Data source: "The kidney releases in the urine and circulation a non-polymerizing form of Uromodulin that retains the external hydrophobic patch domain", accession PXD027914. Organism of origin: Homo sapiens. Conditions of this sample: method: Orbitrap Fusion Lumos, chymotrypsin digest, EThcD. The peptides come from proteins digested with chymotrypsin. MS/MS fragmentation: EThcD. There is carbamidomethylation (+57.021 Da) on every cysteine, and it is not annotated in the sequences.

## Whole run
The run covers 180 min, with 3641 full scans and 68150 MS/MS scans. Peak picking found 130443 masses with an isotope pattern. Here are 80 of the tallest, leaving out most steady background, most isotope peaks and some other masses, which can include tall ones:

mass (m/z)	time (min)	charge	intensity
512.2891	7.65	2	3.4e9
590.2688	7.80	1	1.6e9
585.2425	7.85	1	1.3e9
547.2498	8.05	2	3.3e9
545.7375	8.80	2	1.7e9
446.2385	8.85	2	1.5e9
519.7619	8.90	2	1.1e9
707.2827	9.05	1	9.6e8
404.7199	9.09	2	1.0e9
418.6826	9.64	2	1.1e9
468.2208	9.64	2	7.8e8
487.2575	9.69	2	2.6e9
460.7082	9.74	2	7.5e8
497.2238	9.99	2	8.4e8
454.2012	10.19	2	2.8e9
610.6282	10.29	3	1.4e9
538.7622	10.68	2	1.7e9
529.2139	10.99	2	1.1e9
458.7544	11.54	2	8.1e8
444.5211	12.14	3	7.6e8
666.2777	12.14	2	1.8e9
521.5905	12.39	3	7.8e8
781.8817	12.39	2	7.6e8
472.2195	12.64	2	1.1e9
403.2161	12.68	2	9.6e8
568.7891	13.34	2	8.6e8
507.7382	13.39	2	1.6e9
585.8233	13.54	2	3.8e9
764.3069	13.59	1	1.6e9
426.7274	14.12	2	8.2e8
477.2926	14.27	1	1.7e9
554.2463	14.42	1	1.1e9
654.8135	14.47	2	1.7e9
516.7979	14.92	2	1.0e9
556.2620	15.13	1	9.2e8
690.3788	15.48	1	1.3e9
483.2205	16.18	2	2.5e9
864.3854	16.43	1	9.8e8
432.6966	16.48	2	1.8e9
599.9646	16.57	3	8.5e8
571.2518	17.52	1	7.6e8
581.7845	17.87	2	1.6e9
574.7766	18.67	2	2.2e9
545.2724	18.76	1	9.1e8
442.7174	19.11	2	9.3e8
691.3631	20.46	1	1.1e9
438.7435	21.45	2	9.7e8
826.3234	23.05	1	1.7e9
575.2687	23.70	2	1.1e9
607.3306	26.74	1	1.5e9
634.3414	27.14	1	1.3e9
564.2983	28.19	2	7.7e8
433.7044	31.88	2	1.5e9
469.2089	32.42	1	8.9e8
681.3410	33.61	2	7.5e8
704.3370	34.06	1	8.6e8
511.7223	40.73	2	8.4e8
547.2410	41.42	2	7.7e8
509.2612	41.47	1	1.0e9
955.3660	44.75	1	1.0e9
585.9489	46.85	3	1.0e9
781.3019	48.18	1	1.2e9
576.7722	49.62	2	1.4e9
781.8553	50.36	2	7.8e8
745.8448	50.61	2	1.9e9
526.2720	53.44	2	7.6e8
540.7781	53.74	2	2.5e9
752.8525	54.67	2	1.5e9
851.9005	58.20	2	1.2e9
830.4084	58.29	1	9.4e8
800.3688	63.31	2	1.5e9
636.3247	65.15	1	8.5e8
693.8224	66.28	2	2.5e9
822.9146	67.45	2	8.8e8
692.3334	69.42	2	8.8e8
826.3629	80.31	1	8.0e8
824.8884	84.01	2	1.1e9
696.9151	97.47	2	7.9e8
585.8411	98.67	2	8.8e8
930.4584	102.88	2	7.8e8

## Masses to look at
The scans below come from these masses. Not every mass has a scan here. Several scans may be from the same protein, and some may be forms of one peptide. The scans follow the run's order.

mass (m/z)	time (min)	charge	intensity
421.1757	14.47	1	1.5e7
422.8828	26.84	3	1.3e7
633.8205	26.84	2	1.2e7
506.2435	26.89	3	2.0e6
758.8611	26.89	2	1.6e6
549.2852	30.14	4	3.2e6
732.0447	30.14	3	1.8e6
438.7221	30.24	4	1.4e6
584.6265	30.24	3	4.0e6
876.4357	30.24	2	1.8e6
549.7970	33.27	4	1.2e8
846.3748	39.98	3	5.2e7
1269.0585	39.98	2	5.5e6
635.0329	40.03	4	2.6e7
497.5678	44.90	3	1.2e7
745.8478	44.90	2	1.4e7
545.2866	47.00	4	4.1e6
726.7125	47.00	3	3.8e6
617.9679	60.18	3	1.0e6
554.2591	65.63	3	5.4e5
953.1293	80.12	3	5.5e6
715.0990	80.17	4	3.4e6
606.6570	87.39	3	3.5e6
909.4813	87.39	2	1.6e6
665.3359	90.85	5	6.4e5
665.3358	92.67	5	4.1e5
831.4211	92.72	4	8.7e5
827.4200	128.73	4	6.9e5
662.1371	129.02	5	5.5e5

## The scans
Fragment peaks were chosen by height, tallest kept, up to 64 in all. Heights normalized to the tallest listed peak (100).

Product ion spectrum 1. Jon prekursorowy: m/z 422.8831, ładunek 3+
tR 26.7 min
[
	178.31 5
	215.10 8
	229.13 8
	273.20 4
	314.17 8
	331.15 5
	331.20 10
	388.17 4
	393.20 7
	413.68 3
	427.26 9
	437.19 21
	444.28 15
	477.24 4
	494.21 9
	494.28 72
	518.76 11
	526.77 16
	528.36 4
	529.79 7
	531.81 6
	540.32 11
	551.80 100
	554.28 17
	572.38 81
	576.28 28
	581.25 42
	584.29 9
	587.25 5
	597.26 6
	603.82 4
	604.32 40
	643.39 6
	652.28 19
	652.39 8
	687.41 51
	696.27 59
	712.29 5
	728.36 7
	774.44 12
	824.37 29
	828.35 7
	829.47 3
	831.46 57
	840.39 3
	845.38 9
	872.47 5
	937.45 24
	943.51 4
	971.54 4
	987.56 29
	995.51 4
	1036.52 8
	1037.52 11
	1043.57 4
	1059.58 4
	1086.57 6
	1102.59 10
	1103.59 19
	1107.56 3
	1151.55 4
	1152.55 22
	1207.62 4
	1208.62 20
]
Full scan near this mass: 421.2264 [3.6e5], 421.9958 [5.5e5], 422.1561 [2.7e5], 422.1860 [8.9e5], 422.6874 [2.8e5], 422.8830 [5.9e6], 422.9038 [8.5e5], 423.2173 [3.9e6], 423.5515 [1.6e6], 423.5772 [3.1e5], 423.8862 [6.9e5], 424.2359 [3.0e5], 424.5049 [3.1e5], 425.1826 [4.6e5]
Best hit: VDVLKDSGRDY
Est. probability: 99%
Assignments: {"c10^2+": 551.80, "c5": 572.38, "c9^2+": 494.28, "z6": 696.27, "c8": 831.46, "c6": 687.41, "z5": 581.25, "z7": 824.37, "c9": 987.56, "z10^2+": 576.28, "z8": 937.45, "z10+H": 1152.55, "z3": 437.19, "y9^2+": 526.77, "c4": 444.28, "c7": 774.44, "z9+H": 1037.52, "z9^2+": 518.76, "c3": 331.20, "c10": 1102.59, "y10^2+": 584.29, "b4": 427.26, "z4": 494.21, "b2": 215.10, "b3": 314.17, "z9": 1036.52, "y5": 597.26, "y6": 712.29, "z10": 1151.55, "y8^2+": 477.24, "y7": 840.39}

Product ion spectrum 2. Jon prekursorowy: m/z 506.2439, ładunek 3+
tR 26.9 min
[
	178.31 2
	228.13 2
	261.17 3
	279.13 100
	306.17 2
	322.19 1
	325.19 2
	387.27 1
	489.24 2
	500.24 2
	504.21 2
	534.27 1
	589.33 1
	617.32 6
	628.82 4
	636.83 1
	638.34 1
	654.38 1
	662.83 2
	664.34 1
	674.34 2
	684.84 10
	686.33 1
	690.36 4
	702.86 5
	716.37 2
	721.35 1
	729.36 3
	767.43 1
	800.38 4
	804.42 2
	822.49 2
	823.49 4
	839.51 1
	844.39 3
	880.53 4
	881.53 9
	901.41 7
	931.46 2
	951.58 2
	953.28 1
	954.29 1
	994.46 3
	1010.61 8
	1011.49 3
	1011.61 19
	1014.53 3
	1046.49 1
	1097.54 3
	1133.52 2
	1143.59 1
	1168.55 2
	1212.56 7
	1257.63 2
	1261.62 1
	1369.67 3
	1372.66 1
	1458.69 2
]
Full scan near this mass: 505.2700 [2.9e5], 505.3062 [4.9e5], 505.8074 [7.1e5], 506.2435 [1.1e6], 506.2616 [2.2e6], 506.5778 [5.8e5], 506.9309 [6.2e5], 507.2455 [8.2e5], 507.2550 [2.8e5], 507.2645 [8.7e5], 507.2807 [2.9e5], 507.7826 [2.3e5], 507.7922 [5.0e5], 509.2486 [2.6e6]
Best hit: EDNQRPSGVPDRF
Est. probability: 99%
Assignments: {"c12^2+": 684.84, "c11": 1212.56, "c8": 901.41, "z5": 617.32, "y6": 690.36, "z11^2+": 628.82, "c10": 1097.54, "y12-H2O": 1369.67, "c7": 844.39, "z9": 1014.53, "z11+H": 1257.63, "c4": 504.21, "z2": 306.17, "p-H2O^3+": 500.24, "z6": 674.34, "y2": 322.19, "z12^2+": 686.33, "y11^2+": 636.83, "z12+H": 1372.66, "z10+H": 1143.59, "y4": 534.27}

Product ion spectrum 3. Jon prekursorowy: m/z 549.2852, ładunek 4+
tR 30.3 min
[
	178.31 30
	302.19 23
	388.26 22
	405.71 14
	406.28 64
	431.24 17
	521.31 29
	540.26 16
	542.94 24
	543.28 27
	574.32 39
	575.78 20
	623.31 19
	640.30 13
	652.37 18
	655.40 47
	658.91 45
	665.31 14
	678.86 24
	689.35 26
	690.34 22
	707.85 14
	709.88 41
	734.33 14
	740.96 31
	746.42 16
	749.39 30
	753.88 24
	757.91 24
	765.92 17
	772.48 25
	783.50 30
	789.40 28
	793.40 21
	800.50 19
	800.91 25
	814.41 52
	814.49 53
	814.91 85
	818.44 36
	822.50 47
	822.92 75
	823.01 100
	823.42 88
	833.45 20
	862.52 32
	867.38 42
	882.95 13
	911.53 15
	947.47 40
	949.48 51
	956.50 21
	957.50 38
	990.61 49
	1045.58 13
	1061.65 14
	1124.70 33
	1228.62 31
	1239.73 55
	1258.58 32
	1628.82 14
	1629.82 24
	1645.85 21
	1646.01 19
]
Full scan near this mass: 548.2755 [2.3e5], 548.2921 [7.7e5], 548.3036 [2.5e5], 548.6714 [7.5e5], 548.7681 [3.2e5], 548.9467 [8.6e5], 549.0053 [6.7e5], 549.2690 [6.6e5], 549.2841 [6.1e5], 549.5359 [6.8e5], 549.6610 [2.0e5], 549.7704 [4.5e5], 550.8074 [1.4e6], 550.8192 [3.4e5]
Best hit: RQEM[Oxidation]SKDLEEVKAKVQPY
Est. probability: 99%
Assignments: {"y12^2+": 709.88, "z16^2+": 947.47, "c13^2+": 789.40, "c12^2+": 753.88, "c2": 302.19, "c6": 793.40, "c9^2+": 575.78, "y11^2+": 652.37, "c3": 431.24, "z13^2+": 765.92, "c5": 665.31, "z15^2+": 882.95, "c10^2+": 640.30, "z9": 1045.58}

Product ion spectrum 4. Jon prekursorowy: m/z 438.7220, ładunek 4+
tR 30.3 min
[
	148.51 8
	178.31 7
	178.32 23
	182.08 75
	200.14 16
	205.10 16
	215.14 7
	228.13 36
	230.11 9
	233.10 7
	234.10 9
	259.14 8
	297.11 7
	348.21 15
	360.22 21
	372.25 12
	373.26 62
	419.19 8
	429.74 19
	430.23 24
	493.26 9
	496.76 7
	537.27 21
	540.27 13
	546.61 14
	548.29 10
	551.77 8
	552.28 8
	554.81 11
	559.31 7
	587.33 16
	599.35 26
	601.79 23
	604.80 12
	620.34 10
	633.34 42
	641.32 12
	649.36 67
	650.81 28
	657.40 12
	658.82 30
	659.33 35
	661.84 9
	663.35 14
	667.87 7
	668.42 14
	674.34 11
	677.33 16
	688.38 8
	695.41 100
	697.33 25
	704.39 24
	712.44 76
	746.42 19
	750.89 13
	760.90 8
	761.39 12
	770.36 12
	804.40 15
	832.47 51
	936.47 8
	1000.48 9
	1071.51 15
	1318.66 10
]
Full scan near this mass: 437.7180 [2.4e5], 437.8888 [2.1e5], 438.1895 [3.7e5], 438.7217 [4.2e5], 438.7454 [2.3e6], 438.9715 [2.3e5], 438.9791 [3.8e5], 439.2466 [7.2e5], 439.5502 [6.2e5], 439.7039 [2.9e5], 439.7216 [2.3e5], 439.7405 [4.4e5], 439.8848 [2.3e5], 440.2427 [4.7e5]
Best hit: VDKYPKEDSEIRCL
Est. probability: 90%
Assignments: {"z11^2+": 697.33, "c3": 360.22, "c13^3+": 546.61, "c9^2+": 540.27, "c10^2+": 604.80, "z5": 674.34, "c5": 620.34, "c12^3+": 493.26, "c8^2+": 496.76}

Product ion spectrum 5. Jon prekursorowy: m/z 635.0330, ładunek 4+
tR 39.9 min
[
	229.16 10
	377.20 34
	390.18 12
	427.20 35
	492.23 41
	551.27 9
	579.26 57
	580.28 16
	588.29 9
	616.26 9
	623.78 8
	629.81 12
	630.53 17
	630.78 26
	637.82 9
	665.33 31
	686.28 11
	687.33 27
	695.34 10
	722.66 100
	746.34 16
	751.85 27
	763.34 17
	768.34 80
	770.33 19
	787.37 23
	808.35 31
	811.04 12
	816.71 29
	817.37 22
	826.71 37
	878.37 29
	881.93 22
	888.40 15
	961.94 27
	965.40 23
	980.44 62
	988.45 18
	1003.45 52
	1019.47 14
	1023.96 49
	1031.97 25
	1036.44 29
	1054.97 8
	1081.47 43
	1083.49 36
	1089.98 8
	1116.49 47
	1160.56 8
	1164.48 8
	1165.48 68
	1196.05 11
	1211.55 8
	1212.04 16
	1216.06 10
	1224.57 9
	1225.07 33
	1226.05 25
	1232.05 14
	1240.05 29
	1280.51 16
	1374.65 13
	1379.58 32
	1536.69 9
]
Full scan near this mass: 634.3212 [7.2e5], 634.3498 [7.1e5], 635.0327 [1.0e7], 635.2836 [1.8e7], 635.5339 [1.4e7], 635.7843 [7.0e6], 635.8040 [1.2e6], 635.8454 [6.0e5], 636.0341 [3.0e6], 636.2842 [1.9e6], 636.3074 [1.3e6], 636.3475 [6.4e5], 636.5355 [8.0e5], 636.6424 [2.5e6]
Best hit: AKCDSSPDSAEDVRKVCQDCPL
Est. probability: 99%
Assignments: {"c19^3+": 722.66, "c14^2+": 768.34, "c11": 1165.48, "z17^2+": 980.44, "c5": 579.26, "z8": 1003.45, "z18^2+": 1023.96, "z19^2+": 1081.47, "c4": 492.23, "c19^2+": 1083.49, "c3": 377.20, "c13": 1379.58, "c21^3+": 808.35, "c8": 878.37, "c10": 1036.44, "z11^2+": 687.33, "c17^2+": 961.94, "z12^2+": 751.85, "p-NH3^4+": 630.78, "y18^2+": 1031.97, "z13^2+": 787.37, "c9": 965.40, "z21^3+": 817.37, "c16^2+": 881.93, "b20^3+": 770.33, "y17^2+": 988.45, "c7": 763.34, "p-H2O^4+": 630.53, "c12": 1280.51, "c21^2+": 1212.04, "z9^2+": 580.28, "z15^2+": 888.40, "y8": 1019.47, "z11+H": 1374.65, "z10^2+": 629.81, "y2": 229.16, "y11^2+": 695.34, "y9^2+": 588.29, "z5": 616.26, "y10^2+": 637.82, "z9+H": 1160.56, "c11-H": 1164.48}

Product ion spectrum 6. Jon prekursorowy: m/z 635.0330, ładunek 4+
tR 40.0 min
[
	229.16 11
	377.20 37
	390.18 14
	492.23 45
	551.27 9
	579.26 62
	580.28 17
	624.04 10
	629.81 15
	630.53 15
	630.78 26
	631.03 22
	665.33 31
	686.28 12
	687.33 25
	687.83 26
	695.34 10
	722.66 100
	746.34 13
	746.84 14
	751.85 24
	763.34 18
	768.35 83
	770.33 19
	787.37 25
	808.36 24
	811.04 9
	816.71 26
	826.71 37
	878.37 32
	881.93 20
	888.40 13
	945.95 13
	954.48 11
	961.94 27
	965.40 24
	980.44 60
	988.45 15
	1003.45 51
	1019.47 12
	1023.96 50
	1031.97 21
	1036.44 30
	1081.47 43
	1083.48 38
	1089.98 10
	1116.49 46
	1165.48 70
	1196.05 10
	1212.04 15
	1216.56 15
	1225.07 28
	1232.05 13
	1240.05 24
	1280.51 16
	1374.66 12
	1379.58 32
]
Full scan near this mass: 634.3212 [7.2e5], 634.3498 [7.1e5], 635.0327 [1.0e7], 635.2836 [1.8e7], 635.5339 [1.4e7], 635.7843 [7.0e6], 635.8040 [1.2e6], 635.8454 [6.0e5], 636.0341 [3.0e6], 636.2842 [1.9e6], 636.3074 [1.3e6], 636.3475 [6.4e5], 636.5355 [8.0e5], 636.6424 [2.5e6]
The same precursor as scan 5 and at about the same time. The peaks in common include scan 5's z10^2+, z11^2+, z12^2+, z13^2+, z15^2+, z17^2+, z18^2+ and z19^2+.
Best hit: AKCDSSPDSAEDVRKVCQDCPL
Est. probability: 99%
Assignments: {"c19^3+": 722.66, "c14^2+": 768.35, "c11": 1165.48, "c5": 579.26, "z17^2+": 980.44, "z8": 1003.45, "z18^2+": 1023.96, "c4": 492.23, "z19^2+": 1081.47, "c19^2+": 1083.48, "c3": 377.20, "c13": 1379.58, "c8": 878.37, "c10": 1036.44, "c17^2+": 961.94, "z11^2+ 13C": 687.83, "p-NH3^4+": 630.78, "z11^2+": 687.33, "z13^2+": 787.37, "c9": 965.40, "z12^2+": 751.85, "c21^3+": 808.36, "p-NH3^4+ 13C": 631.03, "y18^2+": 1031.97, "c16^2+": 881.93, "b20^3+": 770.33, "c7": 763.34, "z9^2+": 580.28, "c12": 1280.51, "z10^2+": 629.81, "p-H2O^4+": 630.53, "y17^2+": 988.45, "z15^2+": 888.40, "z11+H": 1374.66, "y8": 1019.47, "y2": 229.16, "y11^2+": 695.34}

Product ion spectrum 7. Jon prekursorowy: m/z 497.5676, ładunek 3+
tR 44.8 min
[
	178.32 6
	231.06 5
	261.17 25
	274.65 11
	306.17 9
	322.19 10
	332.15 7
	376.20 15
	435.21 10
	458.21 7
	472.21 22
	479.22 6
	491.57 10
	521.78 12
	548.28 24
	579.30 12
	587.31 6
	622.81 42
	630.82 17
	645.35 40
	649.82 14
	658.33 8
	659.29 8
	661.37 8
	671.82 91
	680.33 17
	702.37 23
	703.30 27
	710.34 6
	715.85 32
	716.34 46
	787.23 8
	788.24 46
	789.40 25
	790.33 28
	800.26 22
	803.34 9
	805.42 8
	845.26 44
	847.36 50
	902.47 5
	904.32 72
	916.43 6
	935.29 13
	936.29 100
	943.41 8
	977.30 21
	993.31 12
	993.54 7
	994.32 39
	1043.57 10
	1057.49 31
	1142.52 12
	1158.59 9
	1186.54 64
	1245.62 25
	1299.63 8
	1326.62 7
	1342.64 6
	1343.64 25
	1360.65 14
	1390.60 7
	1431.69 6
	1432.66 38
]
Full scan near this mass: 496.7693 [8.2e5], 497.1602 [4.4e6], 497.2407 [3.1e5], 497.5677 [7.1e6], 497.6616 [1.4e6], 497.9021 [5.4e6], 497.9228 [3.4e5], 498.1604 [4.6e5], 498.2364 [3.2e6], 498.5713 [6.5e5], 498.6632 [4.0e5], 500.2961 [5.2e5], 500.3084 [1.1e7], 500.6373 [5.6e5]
Best hit: DDSDRPSGIPERF
Est. probability: 99%
Assignments: {"c12^2+": 671.82, "c11": 1186.54, "c8": 847.36, "z11^2+": 622.81, "z5": 645.35, "c10": 1057.49, "c7": 790.33, "c6": 703.30, "z7": 789.40, "z11+H": 1245.62, "y4": 548.28, "z6": 702.37, "b9^2+": 472.21, "z12^2+": 680.33, "y11^2+": 630.82, "z12+H": 1360.65, "z9^2+": 521.78, "z10^2+": 579.30, "y4^2+": 274.65, "p-H2O^3+": 491.57, "z3": 435.21, "y2": 322.19, "z9+H": 1043.57, "z2": 306.17, "z10+H": 1158.59, "y5": 661.37, "y7": 805.42, "b9": 943.41, "y10^2+": 587.31, "c12": 1342.64, "y8": 902.47, "b2": 231.06}

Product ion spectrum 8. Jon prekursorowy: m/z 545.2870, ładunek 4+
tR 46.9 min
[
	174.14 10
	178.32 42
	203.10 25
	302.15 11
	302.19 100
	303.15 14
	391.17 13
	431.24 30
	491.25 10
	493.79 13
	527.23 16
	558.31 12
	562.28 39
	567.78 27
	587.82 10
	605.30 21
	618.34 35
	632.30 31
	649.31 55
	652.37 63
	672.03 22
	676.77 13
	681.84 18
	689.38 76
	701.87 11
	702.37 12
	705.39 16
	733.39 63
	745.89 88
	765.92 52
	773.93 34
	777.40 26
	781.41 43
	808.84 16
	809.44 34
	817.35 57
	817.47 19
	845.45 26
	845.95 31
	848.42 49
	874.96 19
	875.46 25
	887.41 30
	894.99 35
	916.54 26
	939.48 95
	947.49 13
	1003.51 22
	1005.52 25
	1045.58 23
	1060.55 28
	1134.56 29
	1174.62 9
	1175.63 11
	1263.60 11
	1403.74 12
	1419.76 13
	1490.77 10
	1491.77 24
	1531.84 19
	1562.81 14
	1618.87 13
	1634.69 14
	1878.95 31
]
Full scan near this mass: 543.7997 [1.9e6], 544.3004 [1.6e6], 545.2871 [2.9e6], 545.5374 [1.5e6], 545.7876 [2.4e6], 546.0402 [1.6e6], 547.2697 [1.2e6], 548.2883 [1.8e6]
Relative to scan 3, this peptide measures about 15.99 Da lighter. Recurring here: that scan's c2, c3, y11^2+, z9 and z13^2+. Shifted by that mass, divided by the ion's charge: scan 3's c5 to 649.31, c6 to 777.40, c9^2+ to 567.78, c10^2+ to 632.30, c12^2+ to 745.89.
Best hit: RQEMSKDLEEVKAKVQPY
Est. probability: 99%
Assignments: {"c2": 302.19, "z16^2+": 939.48, "c12^2+": 745.89, "z6": 689.38, "y11^2+": 652.37, "c5": 649.31, "z13^2+": 765.92, "c13^2+": 781.41, "c4": 562.28, "z5": 618.34, "c15^2+": 894.99, "z14^2+": 809.44, "y13^2+": 773.93, "z16+H": 1878.95, "c14^2+ 13C": 845.95, "c10^2+": 632.30, "c3": 431.24, "c9": 1134.56, "c9^2+": 567.78, "c14^2+": 845.45, "z8": 916.54, "c6": 777.40, "z15^2+ 13C": 875.46, "c8": 1005.52, "z9": 1045.58, "z17^2+": 1003.51, "c17^3+": 672.03, "z7": 817.47, "z15^2+": 874.96, "z13+H": 1531.84, "c11^2+": 681.84, "y6": 705.39, "z3": 391.17, "z14+H": 1618.87, "y16^2+": 947.49, "z12^2+ 13C": 702.37, "z12+H": 1403.74, "z10+H": 1175.63, "c10": 1263.60, "z12^2+": 701.87, "z10^2+": 587.82, "z4+H": 491.25, "c1": 174.14, "c12": 1490.77, "z10": 1174.62}

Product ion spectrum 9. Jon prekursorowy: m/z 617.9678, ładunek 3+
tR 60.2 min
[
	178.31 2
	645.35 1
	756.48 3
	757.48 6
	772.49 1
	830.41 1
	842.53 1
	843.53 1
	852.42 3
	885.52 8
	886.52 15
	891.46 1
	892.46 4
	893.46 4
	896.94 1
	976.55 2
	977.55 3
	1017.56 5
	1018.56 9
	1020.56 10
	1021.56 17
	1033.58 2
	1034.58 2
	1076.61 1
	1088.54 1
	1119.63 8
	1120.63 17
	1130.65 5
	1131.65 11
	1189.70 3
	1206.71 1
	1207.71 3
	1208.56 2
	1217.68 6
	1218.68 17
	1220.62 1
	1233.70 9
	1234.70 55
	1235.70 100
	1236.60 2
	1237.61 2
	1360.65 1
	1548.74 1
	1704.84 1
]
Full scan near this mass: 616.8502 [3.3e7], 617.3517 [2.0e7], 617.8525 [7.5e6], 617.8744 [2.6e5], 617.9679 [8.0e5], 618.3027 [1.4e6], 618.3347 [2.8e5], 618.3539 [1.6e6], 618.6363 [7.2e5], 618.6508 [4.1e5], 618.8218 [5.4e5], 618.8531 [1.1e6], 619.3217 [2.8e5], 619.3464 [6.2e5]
Compared with scan 7, the neutral mass is about 361.20 Da heavier. The peaks in common include that scan's z5. Moved by the same mass, divided by the ion's charge: scan 7's c8 to 1208.56 (c11 here), c12^2+ to 852.42 (c15^2+ here).
Best hit: VVYDDSDRPSGIPERF
Est. probability: 60%
Assignments: {"c15^2+": 852.42, "c11": 1208.56, "z5": 645.35, "z12+H": 1360.65}

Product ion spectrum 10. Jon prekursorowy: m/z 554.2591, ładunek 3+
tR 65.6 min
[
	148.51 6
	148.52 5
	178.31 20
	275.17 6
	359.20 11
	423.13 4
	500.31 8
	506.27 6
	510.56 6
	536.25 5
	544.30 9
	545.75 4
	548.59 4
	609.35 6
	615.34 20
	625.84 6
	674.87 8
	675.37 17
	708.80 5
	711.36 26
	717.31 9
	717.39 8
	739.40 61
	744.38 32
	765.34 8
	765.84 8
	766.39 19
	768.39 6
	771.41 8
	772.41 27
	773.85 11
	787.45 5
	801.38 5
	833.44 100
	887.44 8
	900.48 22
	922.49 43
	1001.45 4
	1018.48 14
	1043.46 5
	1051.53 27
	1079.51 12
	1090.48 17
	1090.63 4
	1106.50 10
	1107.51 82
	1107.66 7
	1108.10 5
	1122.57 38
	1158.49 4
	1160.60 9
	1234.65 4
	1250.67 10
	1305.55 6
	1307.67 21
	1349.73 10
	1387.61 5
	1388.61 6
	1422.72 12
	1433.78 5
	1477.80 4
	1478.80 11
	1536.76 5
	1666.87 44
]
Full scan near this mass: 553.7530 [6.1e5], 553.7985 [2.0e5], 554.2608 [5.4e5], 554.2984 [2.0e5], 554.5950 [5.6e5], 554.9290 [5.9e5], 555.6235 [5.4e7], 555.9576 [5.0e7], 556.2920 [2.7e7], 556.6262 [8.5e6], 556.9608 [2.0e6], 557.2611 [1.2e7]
Best hit: KEHAVEGDCDFQLL
Est. probability: 90%
Assignments: {"c13^2+": 773.85, "c12^2+": 717.31, "b13^2+ 13C": 765.84, "b13^2+": 765.34, "c11": 1305.55, "z12+H": 1388.61, "c2": 275.17, "b12^2+": 708.80, "c9": 1043.46, "z12": 1387.61, "c10": 1158.49}

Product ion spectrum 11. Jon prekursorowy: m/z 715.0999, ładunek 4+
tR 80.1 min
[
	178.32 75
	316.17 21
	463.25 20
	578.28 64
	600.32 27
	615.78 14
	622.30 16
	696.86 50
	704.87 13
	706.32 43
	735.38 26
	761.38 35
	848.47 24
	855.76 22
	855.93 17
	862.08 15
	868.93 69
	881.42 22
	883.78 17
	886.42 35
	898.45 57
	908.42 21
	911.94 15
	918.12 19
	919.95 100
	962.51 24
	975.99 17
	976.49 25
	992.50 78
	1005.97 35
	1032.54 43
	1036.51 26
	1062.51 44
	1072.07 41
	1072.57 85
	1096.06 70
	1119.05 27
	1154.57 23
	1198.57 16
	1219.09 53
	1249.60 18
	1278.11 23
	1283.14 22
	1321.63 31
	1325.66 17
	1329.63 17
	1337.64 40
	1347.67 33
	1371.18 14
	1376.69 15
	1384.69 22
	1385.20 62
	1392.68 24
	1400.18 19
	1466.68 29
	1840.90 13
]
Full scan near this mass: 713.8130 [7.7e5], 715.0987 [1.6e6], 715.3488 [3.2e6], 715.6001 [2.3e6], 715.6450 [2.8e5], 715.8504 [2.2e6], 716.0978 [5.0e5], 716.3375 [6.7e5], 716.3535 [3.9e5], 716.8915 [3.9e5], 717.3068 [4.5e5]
Best hit: TVSGTDCVAKEATEAAKCNLLAEKQY
Est. probability: 99%
Assignments: {"y16^2+": 919.95, "c17^2+": 868.93, "c6": 578.28, "c25^3+": 898.45, "c23^2+": 1219.09, "z12^2+": 696.86, "c20^2+": 1062.51, "c13": 1337.64, "y24^3+": 886.42, "c19^2+": 1005.97, "z13^2+": 761.38, "c14": 1466.68, "c21^2+": 1119.05, "c10": 1036.51, "z6": 735.38, "z17^2+ 13C": 976.49, "z7": 848.47, "z8": 962.51, "c22^2+": 1154.57, "c24^2+": 1283.14, "c24^3+": 855.76, "c9": 908.42, "c5": 463.25, "z17^2+": 975.99, "z21^2+": 1198.57, "z5": 622.30, "z16^2+": 911.94, "y12^2+": 704.87}

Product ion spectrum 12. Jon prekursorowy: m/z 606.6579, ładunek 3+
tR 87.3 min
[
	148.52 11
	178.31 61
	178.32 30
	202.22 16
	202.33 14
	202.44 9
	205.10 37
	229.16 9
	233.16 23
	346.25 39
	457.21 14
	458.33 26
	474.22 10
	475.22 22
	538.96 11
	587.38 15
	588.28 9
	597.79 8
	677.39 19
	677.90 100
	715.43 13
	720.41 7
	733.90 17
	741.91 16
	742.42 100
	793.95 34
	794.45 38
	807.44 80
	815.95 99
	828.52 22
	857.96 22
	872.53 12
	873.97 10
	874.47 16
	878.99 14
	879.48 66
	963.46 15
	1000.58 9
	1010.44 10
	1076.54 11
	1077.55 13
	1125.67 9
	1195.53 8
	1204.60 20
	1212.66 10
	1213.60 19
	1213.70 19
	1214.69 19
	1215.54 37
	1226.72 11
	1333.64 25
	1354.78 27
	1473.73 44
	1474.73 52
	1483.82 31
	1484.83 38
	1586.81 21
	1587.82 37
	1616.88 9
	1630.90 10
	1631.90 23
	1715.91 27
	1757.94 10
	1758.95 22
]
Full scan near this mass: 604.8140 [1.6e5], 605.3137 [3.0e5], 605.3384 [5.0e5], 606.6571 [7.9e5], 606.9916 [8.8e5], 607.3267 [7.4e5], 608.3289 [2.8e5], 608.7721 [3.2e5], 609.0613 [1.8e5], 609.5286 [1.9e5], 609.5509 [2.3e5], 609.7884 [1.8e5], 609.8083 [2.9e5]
Best hit: SKLREQLGPVTQEFW
Est. probability: 99%
Assignments: {"c12^2+": 677.90, "b6": 742.42, "c14^2+": 815.95, "b14^2+": 807.44, "z12+H": 1474.73, "z12": 1473.73, "c3": 346.25, "c13 13C": 1484.83, "y1": 205.10, "z13+H": 1587.82, "c13": 1483.82, "z14+H": 1715.91, "c12": 1354.78, "y11": 1333.64, "c2": 233.16, "z14^2+": 857.96, "z13": 1586.81, "y10": 1204.60, "b13^2+": 733.90, "y8": 963.46, "y9 13C": 1077.55, "c7": 872.53, "y9": 1076.54, "c11": 1226.72, "c14": 1630.90, "c10": 1125.67}

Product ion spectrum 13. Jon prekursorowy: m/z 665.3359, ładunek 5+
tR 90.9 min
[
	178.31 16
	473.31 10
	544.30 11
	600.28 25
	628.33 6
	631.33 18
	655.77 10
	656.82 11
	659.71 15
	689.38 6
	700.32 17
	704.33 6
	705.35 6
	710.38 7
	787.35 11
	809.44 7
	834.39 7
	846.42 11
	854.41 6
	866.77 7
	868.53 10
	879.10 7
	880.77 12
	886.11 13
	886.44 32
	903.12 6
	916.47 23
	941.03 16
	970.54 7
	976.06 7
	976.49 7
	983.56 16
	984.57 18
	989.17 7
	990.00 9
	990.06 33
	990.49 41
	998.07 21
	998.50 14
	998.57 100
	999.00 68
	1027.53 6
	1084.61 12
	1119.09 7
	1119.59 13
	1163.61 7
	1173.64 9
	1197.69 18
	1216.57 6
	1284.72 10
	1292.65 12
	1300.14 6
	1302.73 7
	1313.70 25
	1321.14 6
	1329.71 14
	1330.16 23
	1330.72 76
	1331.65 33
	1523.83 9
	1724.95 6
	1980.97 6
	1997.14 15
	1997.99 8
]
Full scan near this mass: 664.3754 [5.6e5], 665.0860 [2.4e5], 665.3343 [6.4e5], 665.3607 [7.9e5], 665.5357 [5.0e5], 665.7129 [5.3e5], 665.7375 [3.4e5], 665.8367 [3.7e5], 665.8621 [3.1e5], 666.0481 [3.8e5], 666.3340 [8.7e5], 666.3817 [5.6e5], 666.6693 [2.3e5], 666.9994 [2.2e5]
Best hit: DNLEKETEGLRQEM[Oxidation]SKDLEEVKAKVQPY
Est. probability: 60%
Assignments: {"y10-NH3": 1173.64, "c22^3+": 879.10, "z14^2+": 809.44, "z23^3+": 903.12, "z6": 689.38}

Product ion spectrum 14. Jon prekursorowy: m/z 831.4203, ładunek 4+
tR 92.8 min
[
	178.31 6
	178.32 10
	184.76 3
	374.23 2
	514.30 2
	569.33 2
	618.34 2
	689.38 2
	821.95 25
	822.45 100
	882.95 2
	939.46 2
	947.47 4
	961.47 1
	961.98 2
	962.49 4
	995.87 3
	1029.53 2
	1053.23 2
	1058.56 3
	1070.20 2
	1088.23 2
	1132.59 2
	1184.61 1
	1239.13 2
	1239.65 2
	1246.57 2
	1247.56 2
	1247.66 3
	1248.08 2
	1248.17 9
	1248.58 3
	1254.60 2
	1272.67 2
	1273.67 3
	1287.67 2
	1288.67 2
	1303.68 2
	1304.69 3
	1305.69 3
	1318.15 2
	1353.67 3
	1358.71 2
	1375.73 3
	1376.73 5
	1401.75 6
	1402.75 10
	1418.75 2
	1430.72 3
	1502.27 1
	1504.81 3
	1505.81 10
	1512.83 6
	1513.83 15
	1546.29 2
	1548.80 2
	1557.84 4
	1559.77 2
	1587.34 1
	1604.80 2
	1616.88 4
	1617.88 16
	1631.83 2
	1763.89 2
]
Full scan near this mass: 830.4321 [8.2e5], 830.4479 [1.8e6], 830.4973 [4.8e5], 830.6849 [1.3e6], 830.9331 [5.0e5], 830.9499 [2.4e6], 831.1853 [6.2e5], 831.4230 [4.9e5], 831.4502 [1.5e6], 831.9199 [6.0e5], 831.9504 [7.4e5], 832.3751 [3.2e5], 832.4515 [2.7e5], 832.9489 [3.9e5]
Relative to scan 3, this peptide measures about 1128.54 Da heavier. Recurring here: that scan's z15^2+ and z16^2+. Shifted by that mass, divided by the ion's charge: that scan's c2 to 1430.72 (c12 here), c3 to 1559.77 (c13 here), c12^2+ to 1318.15 (c22^2+ here), c13^2+ to 1353.67 (c23^2+ here).
Best hit: DNLEKETEGLRQEM[Oxidation]SKDLEEVKAKVQPY
Est. probability: 90%
Assignments: {"z16^2+": 947.47, "c12": 1430.72, "c23^2+": 1353.67, "c22^2+": 1318.15, "z21^2+": 1239.13, "y12": 1418.75, "z5": 618.34, "z15^2+": 882.95, "c13": 1559.77, "y15-NH3": 1763.89, "z6": 689.38, "c16^2+": 961.47}

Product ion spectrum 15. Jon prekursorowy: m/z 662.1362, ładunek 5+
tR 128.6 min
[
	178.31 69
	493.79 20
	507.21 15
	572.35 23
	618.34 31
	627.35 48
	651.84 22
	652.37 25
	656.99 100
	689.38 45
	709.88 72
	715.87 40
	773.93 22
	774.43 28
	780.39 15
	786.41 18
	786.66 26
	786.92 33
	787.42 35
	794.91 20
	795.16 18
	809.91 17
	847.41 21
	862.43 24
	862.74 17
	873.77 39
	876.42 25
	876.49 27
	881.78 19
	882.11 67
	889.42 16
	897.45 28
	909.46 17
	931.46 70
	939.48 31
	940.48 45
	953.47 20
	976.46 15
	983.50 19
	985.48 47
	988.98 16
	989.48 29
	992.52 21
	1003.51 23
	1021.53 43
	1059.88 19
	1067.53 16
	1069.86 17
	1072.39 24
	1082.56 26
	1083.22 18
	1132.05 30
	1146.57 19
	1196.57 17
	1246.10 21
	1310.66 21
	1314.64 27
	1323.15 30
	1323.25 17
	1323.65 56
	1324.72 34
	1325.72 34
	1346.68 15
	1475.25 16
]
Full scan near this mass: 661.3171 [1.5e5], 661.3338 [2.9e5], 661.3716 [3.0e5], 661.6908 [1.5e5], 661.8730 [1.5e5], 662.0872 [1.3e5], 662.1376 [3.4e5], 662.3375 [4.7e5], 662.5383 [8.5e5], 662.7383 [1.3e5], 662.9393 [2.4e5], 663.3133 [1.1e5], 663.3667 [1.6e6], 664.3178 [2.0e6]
Relative to scan 14, this peptide measures about 16.01 Da lighter. Recurring here: that scan's z5 and z6. Moved by the same mass, divided by the ion's charge: scan 14's c16^2+ to 953.47, z16^2+ to 939.48.
Best hit: DNLEKETEGLRQEMSKDLEEVKAKVQPY
Est. probability: 99%
Assignments: {"y12^2+": 709.88, "z24^3+": 940.48, "z6": 689.38, "c12^2+": 715.87, "c22^3+": 873.77, "z16^2+": 939.48, "z5": 618.34, "c19^2+": 1132.05, "y13^2+ 13C": 774.43, "c23^3+": 897.45, "y11^2+": 652.37, "z17^2+": 1003.51, "y13^2+": 773.93, "c11^2+": 651.84, "c7": 847.41, "c21^2+": 1246.10, "c16^2+": 953.47, "z25^3+": 983.50, "c10": 1146.57, "c20^2+": 1196.57, "c15^2+": 889.42, "c18^2+": 1067.53, "c13^2+": 780.39, "c8": 976.46}

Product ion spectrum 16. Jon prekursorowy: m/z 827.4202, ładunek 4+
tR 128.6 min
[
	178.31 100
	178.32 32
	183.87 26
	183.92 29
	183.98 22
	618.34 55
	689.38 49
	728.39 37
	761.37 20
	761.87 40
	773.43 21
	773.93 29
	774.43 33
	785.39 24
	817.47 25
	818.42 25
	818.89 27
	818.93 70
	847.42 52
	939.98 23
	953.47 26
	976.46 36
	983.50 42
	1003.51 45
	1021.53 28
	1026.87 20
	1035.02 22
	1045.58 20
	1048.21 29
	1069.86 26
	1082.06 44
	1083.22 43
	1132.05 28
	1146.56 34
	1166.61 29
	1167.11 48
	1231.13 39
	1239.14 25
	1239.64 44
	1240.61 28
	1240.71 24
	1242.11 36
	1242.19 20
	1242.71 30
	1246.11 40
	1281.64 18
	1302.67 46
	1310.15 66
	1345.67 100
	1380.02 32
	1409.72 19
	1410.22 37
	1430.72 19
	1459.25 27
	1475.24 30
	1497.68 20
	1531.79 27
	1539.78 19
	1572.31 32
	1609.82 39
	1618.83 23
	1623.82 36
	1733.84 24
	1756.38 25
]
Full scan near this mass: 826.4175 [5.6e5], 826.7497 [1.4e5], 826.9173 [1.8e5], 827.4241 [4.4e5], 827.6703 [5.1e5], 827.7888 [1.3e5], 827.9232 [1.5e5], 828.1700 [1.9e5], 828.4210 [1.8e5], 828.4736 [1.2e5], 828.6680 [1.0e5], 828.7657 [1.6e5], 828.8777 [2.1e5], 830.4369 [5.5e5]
The same neutral mass as scan 15, in a different charge state and at about the same time. The peaks in common include that scan's c16^2+, c19^2+, c21^2+, y13^2+, z5, z6, z17^2+ and z25^3+.
Best hit: DNLEKETEGLRQEMSKDLEEVKAKVQPY
Est. probability: 99%
Assignments: {"c23^2+": 1345.67, "c22^2+": 1310.15, "z5": 618.34, "c7": 847.42, "z6": 689.38, "z20^2+ 13C": 1167.11, "c11": 1302.67, "z17^2+": 1003.51, "y21^2+ 13C": 1239.64, "z25^3+": 983.50, "c21^2+": 1246.11, "z21^2+": 1231.13, "z24^2+": 1410.22, "c8": 976.46, "c10": 1146.56, "y13^2+ 13C": 774.43, "z20^2+": 1166.61, "y13^2+": 773.93, "c27^3+": 1048.21, "c19^2+": 1132.05, "c25^2+": 1459.25, "c16^2+": 953.47, "z7": 817.47, "y21^2+": 1239.14, "z9": 1045.58, "c12": 1430.72, "c24^2+": 1409.72}

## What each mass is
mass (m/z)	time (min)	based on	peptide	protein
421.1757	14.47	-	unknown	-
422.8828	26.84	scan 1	VDVLKDSGRDY	APOA1
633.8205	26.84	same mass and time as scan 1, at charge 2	VDVLKDSGRDY	APOA1
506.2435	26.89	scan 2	EDNQRPSGVPDRF	IGLV6-57
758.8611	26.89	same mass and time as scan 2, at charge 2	EDNQRPSGVPDRF	IGLV6-57
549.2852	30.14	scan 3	RQEM[Oxidation]SKDLEEVKAKVQPY	APOA1
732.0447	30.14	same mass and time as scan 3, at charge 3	RQEM[Oxidation]SKDLEEVKAKVQPY	APOA1
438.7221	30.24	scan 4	VDKYPKEDSEIRCL	KHK
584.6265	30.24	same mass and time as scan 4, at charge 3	VDKYPKEDSEIRCL	KHK
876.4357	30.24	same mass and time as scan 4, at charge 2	VDKYPKEDSEIRCL	KHK
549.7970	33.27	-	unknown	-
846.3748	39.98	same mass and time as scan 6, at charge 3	AKCDSSPDSAEDVRKVCQDCPL	AHSG
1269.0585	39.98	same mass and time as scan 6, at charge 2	AKCDSSPDSAEDVRKVCQDCPL	AHSG
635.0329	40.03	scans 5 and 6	AKCDSSPDSAEDVRKVCQDCPL	AHSG
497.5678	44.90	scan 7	DDSDRPSGIPERF	IGLV3-21
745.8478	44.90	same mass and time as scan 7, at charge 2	DDSDRPSGIPERF	IGLV3-21
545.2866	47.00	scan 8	RQEMSKDLEEVKAKVQPY	APOA1
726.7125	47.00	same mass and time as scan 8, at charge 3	RQEMSKDLEEVKAKVQPY	APOA1
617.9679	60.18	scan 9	VVYDDSDRPSGIPERF (uncertain)	IGLV3-21, if the peptide is right
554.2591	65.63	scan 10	KEHAVEGDCDFQLL	AHSG
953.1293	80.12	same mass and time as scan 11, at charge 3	TVSGTDCVAKEATEAAKCNLLAEKQY	AHSG
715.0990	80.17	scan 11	TVSGTDCVAKEATEAAKCNLLAEKQY	AHSG
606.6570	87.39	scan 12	SKLREQLGPVTQEFW	APOA1
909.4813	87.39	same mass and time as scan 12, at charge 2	SKLREQLGPVTQEFW	APOA1
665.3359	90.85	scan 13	DNLEKETEGLRQEM[Oxidation]SKDLEEVKAKVQPY (uncertain)	APOA1, if the peptide is right
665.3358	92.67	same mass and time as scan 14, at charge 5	DNLEKETEGLRQEM[Oxidation]SKDLEEVKAKVQPY	APOA1
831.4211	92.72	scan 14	DNLEKETEGLRQEM[Oxidation]SKDLEEVKAKVQPY	APOA1
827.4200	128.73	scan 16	DNLEKETEGLRQEMSKDLEEVKAKVQPY	APOA1
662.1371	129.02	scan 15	DNLEKETEGLRQEMSKDLEEVKAKVQPY	APOA1

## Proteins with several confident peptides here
- Scans 1, 3, 8, 12, 14, 15 and 16: 4 peptides of Apolipoprotein A-I (APOA1, P02647). These scans cover residues 43-53 and 82-124 of its 267 residues. Scan 13 may belong here too.
- Scans 5, 6, 10 and 11: 3 peptides of Alpha-2-HS-glycoprotein (AHSG, P02765). These scans cover residues 106-119, 130-151 and 202-227 of its 367 residues.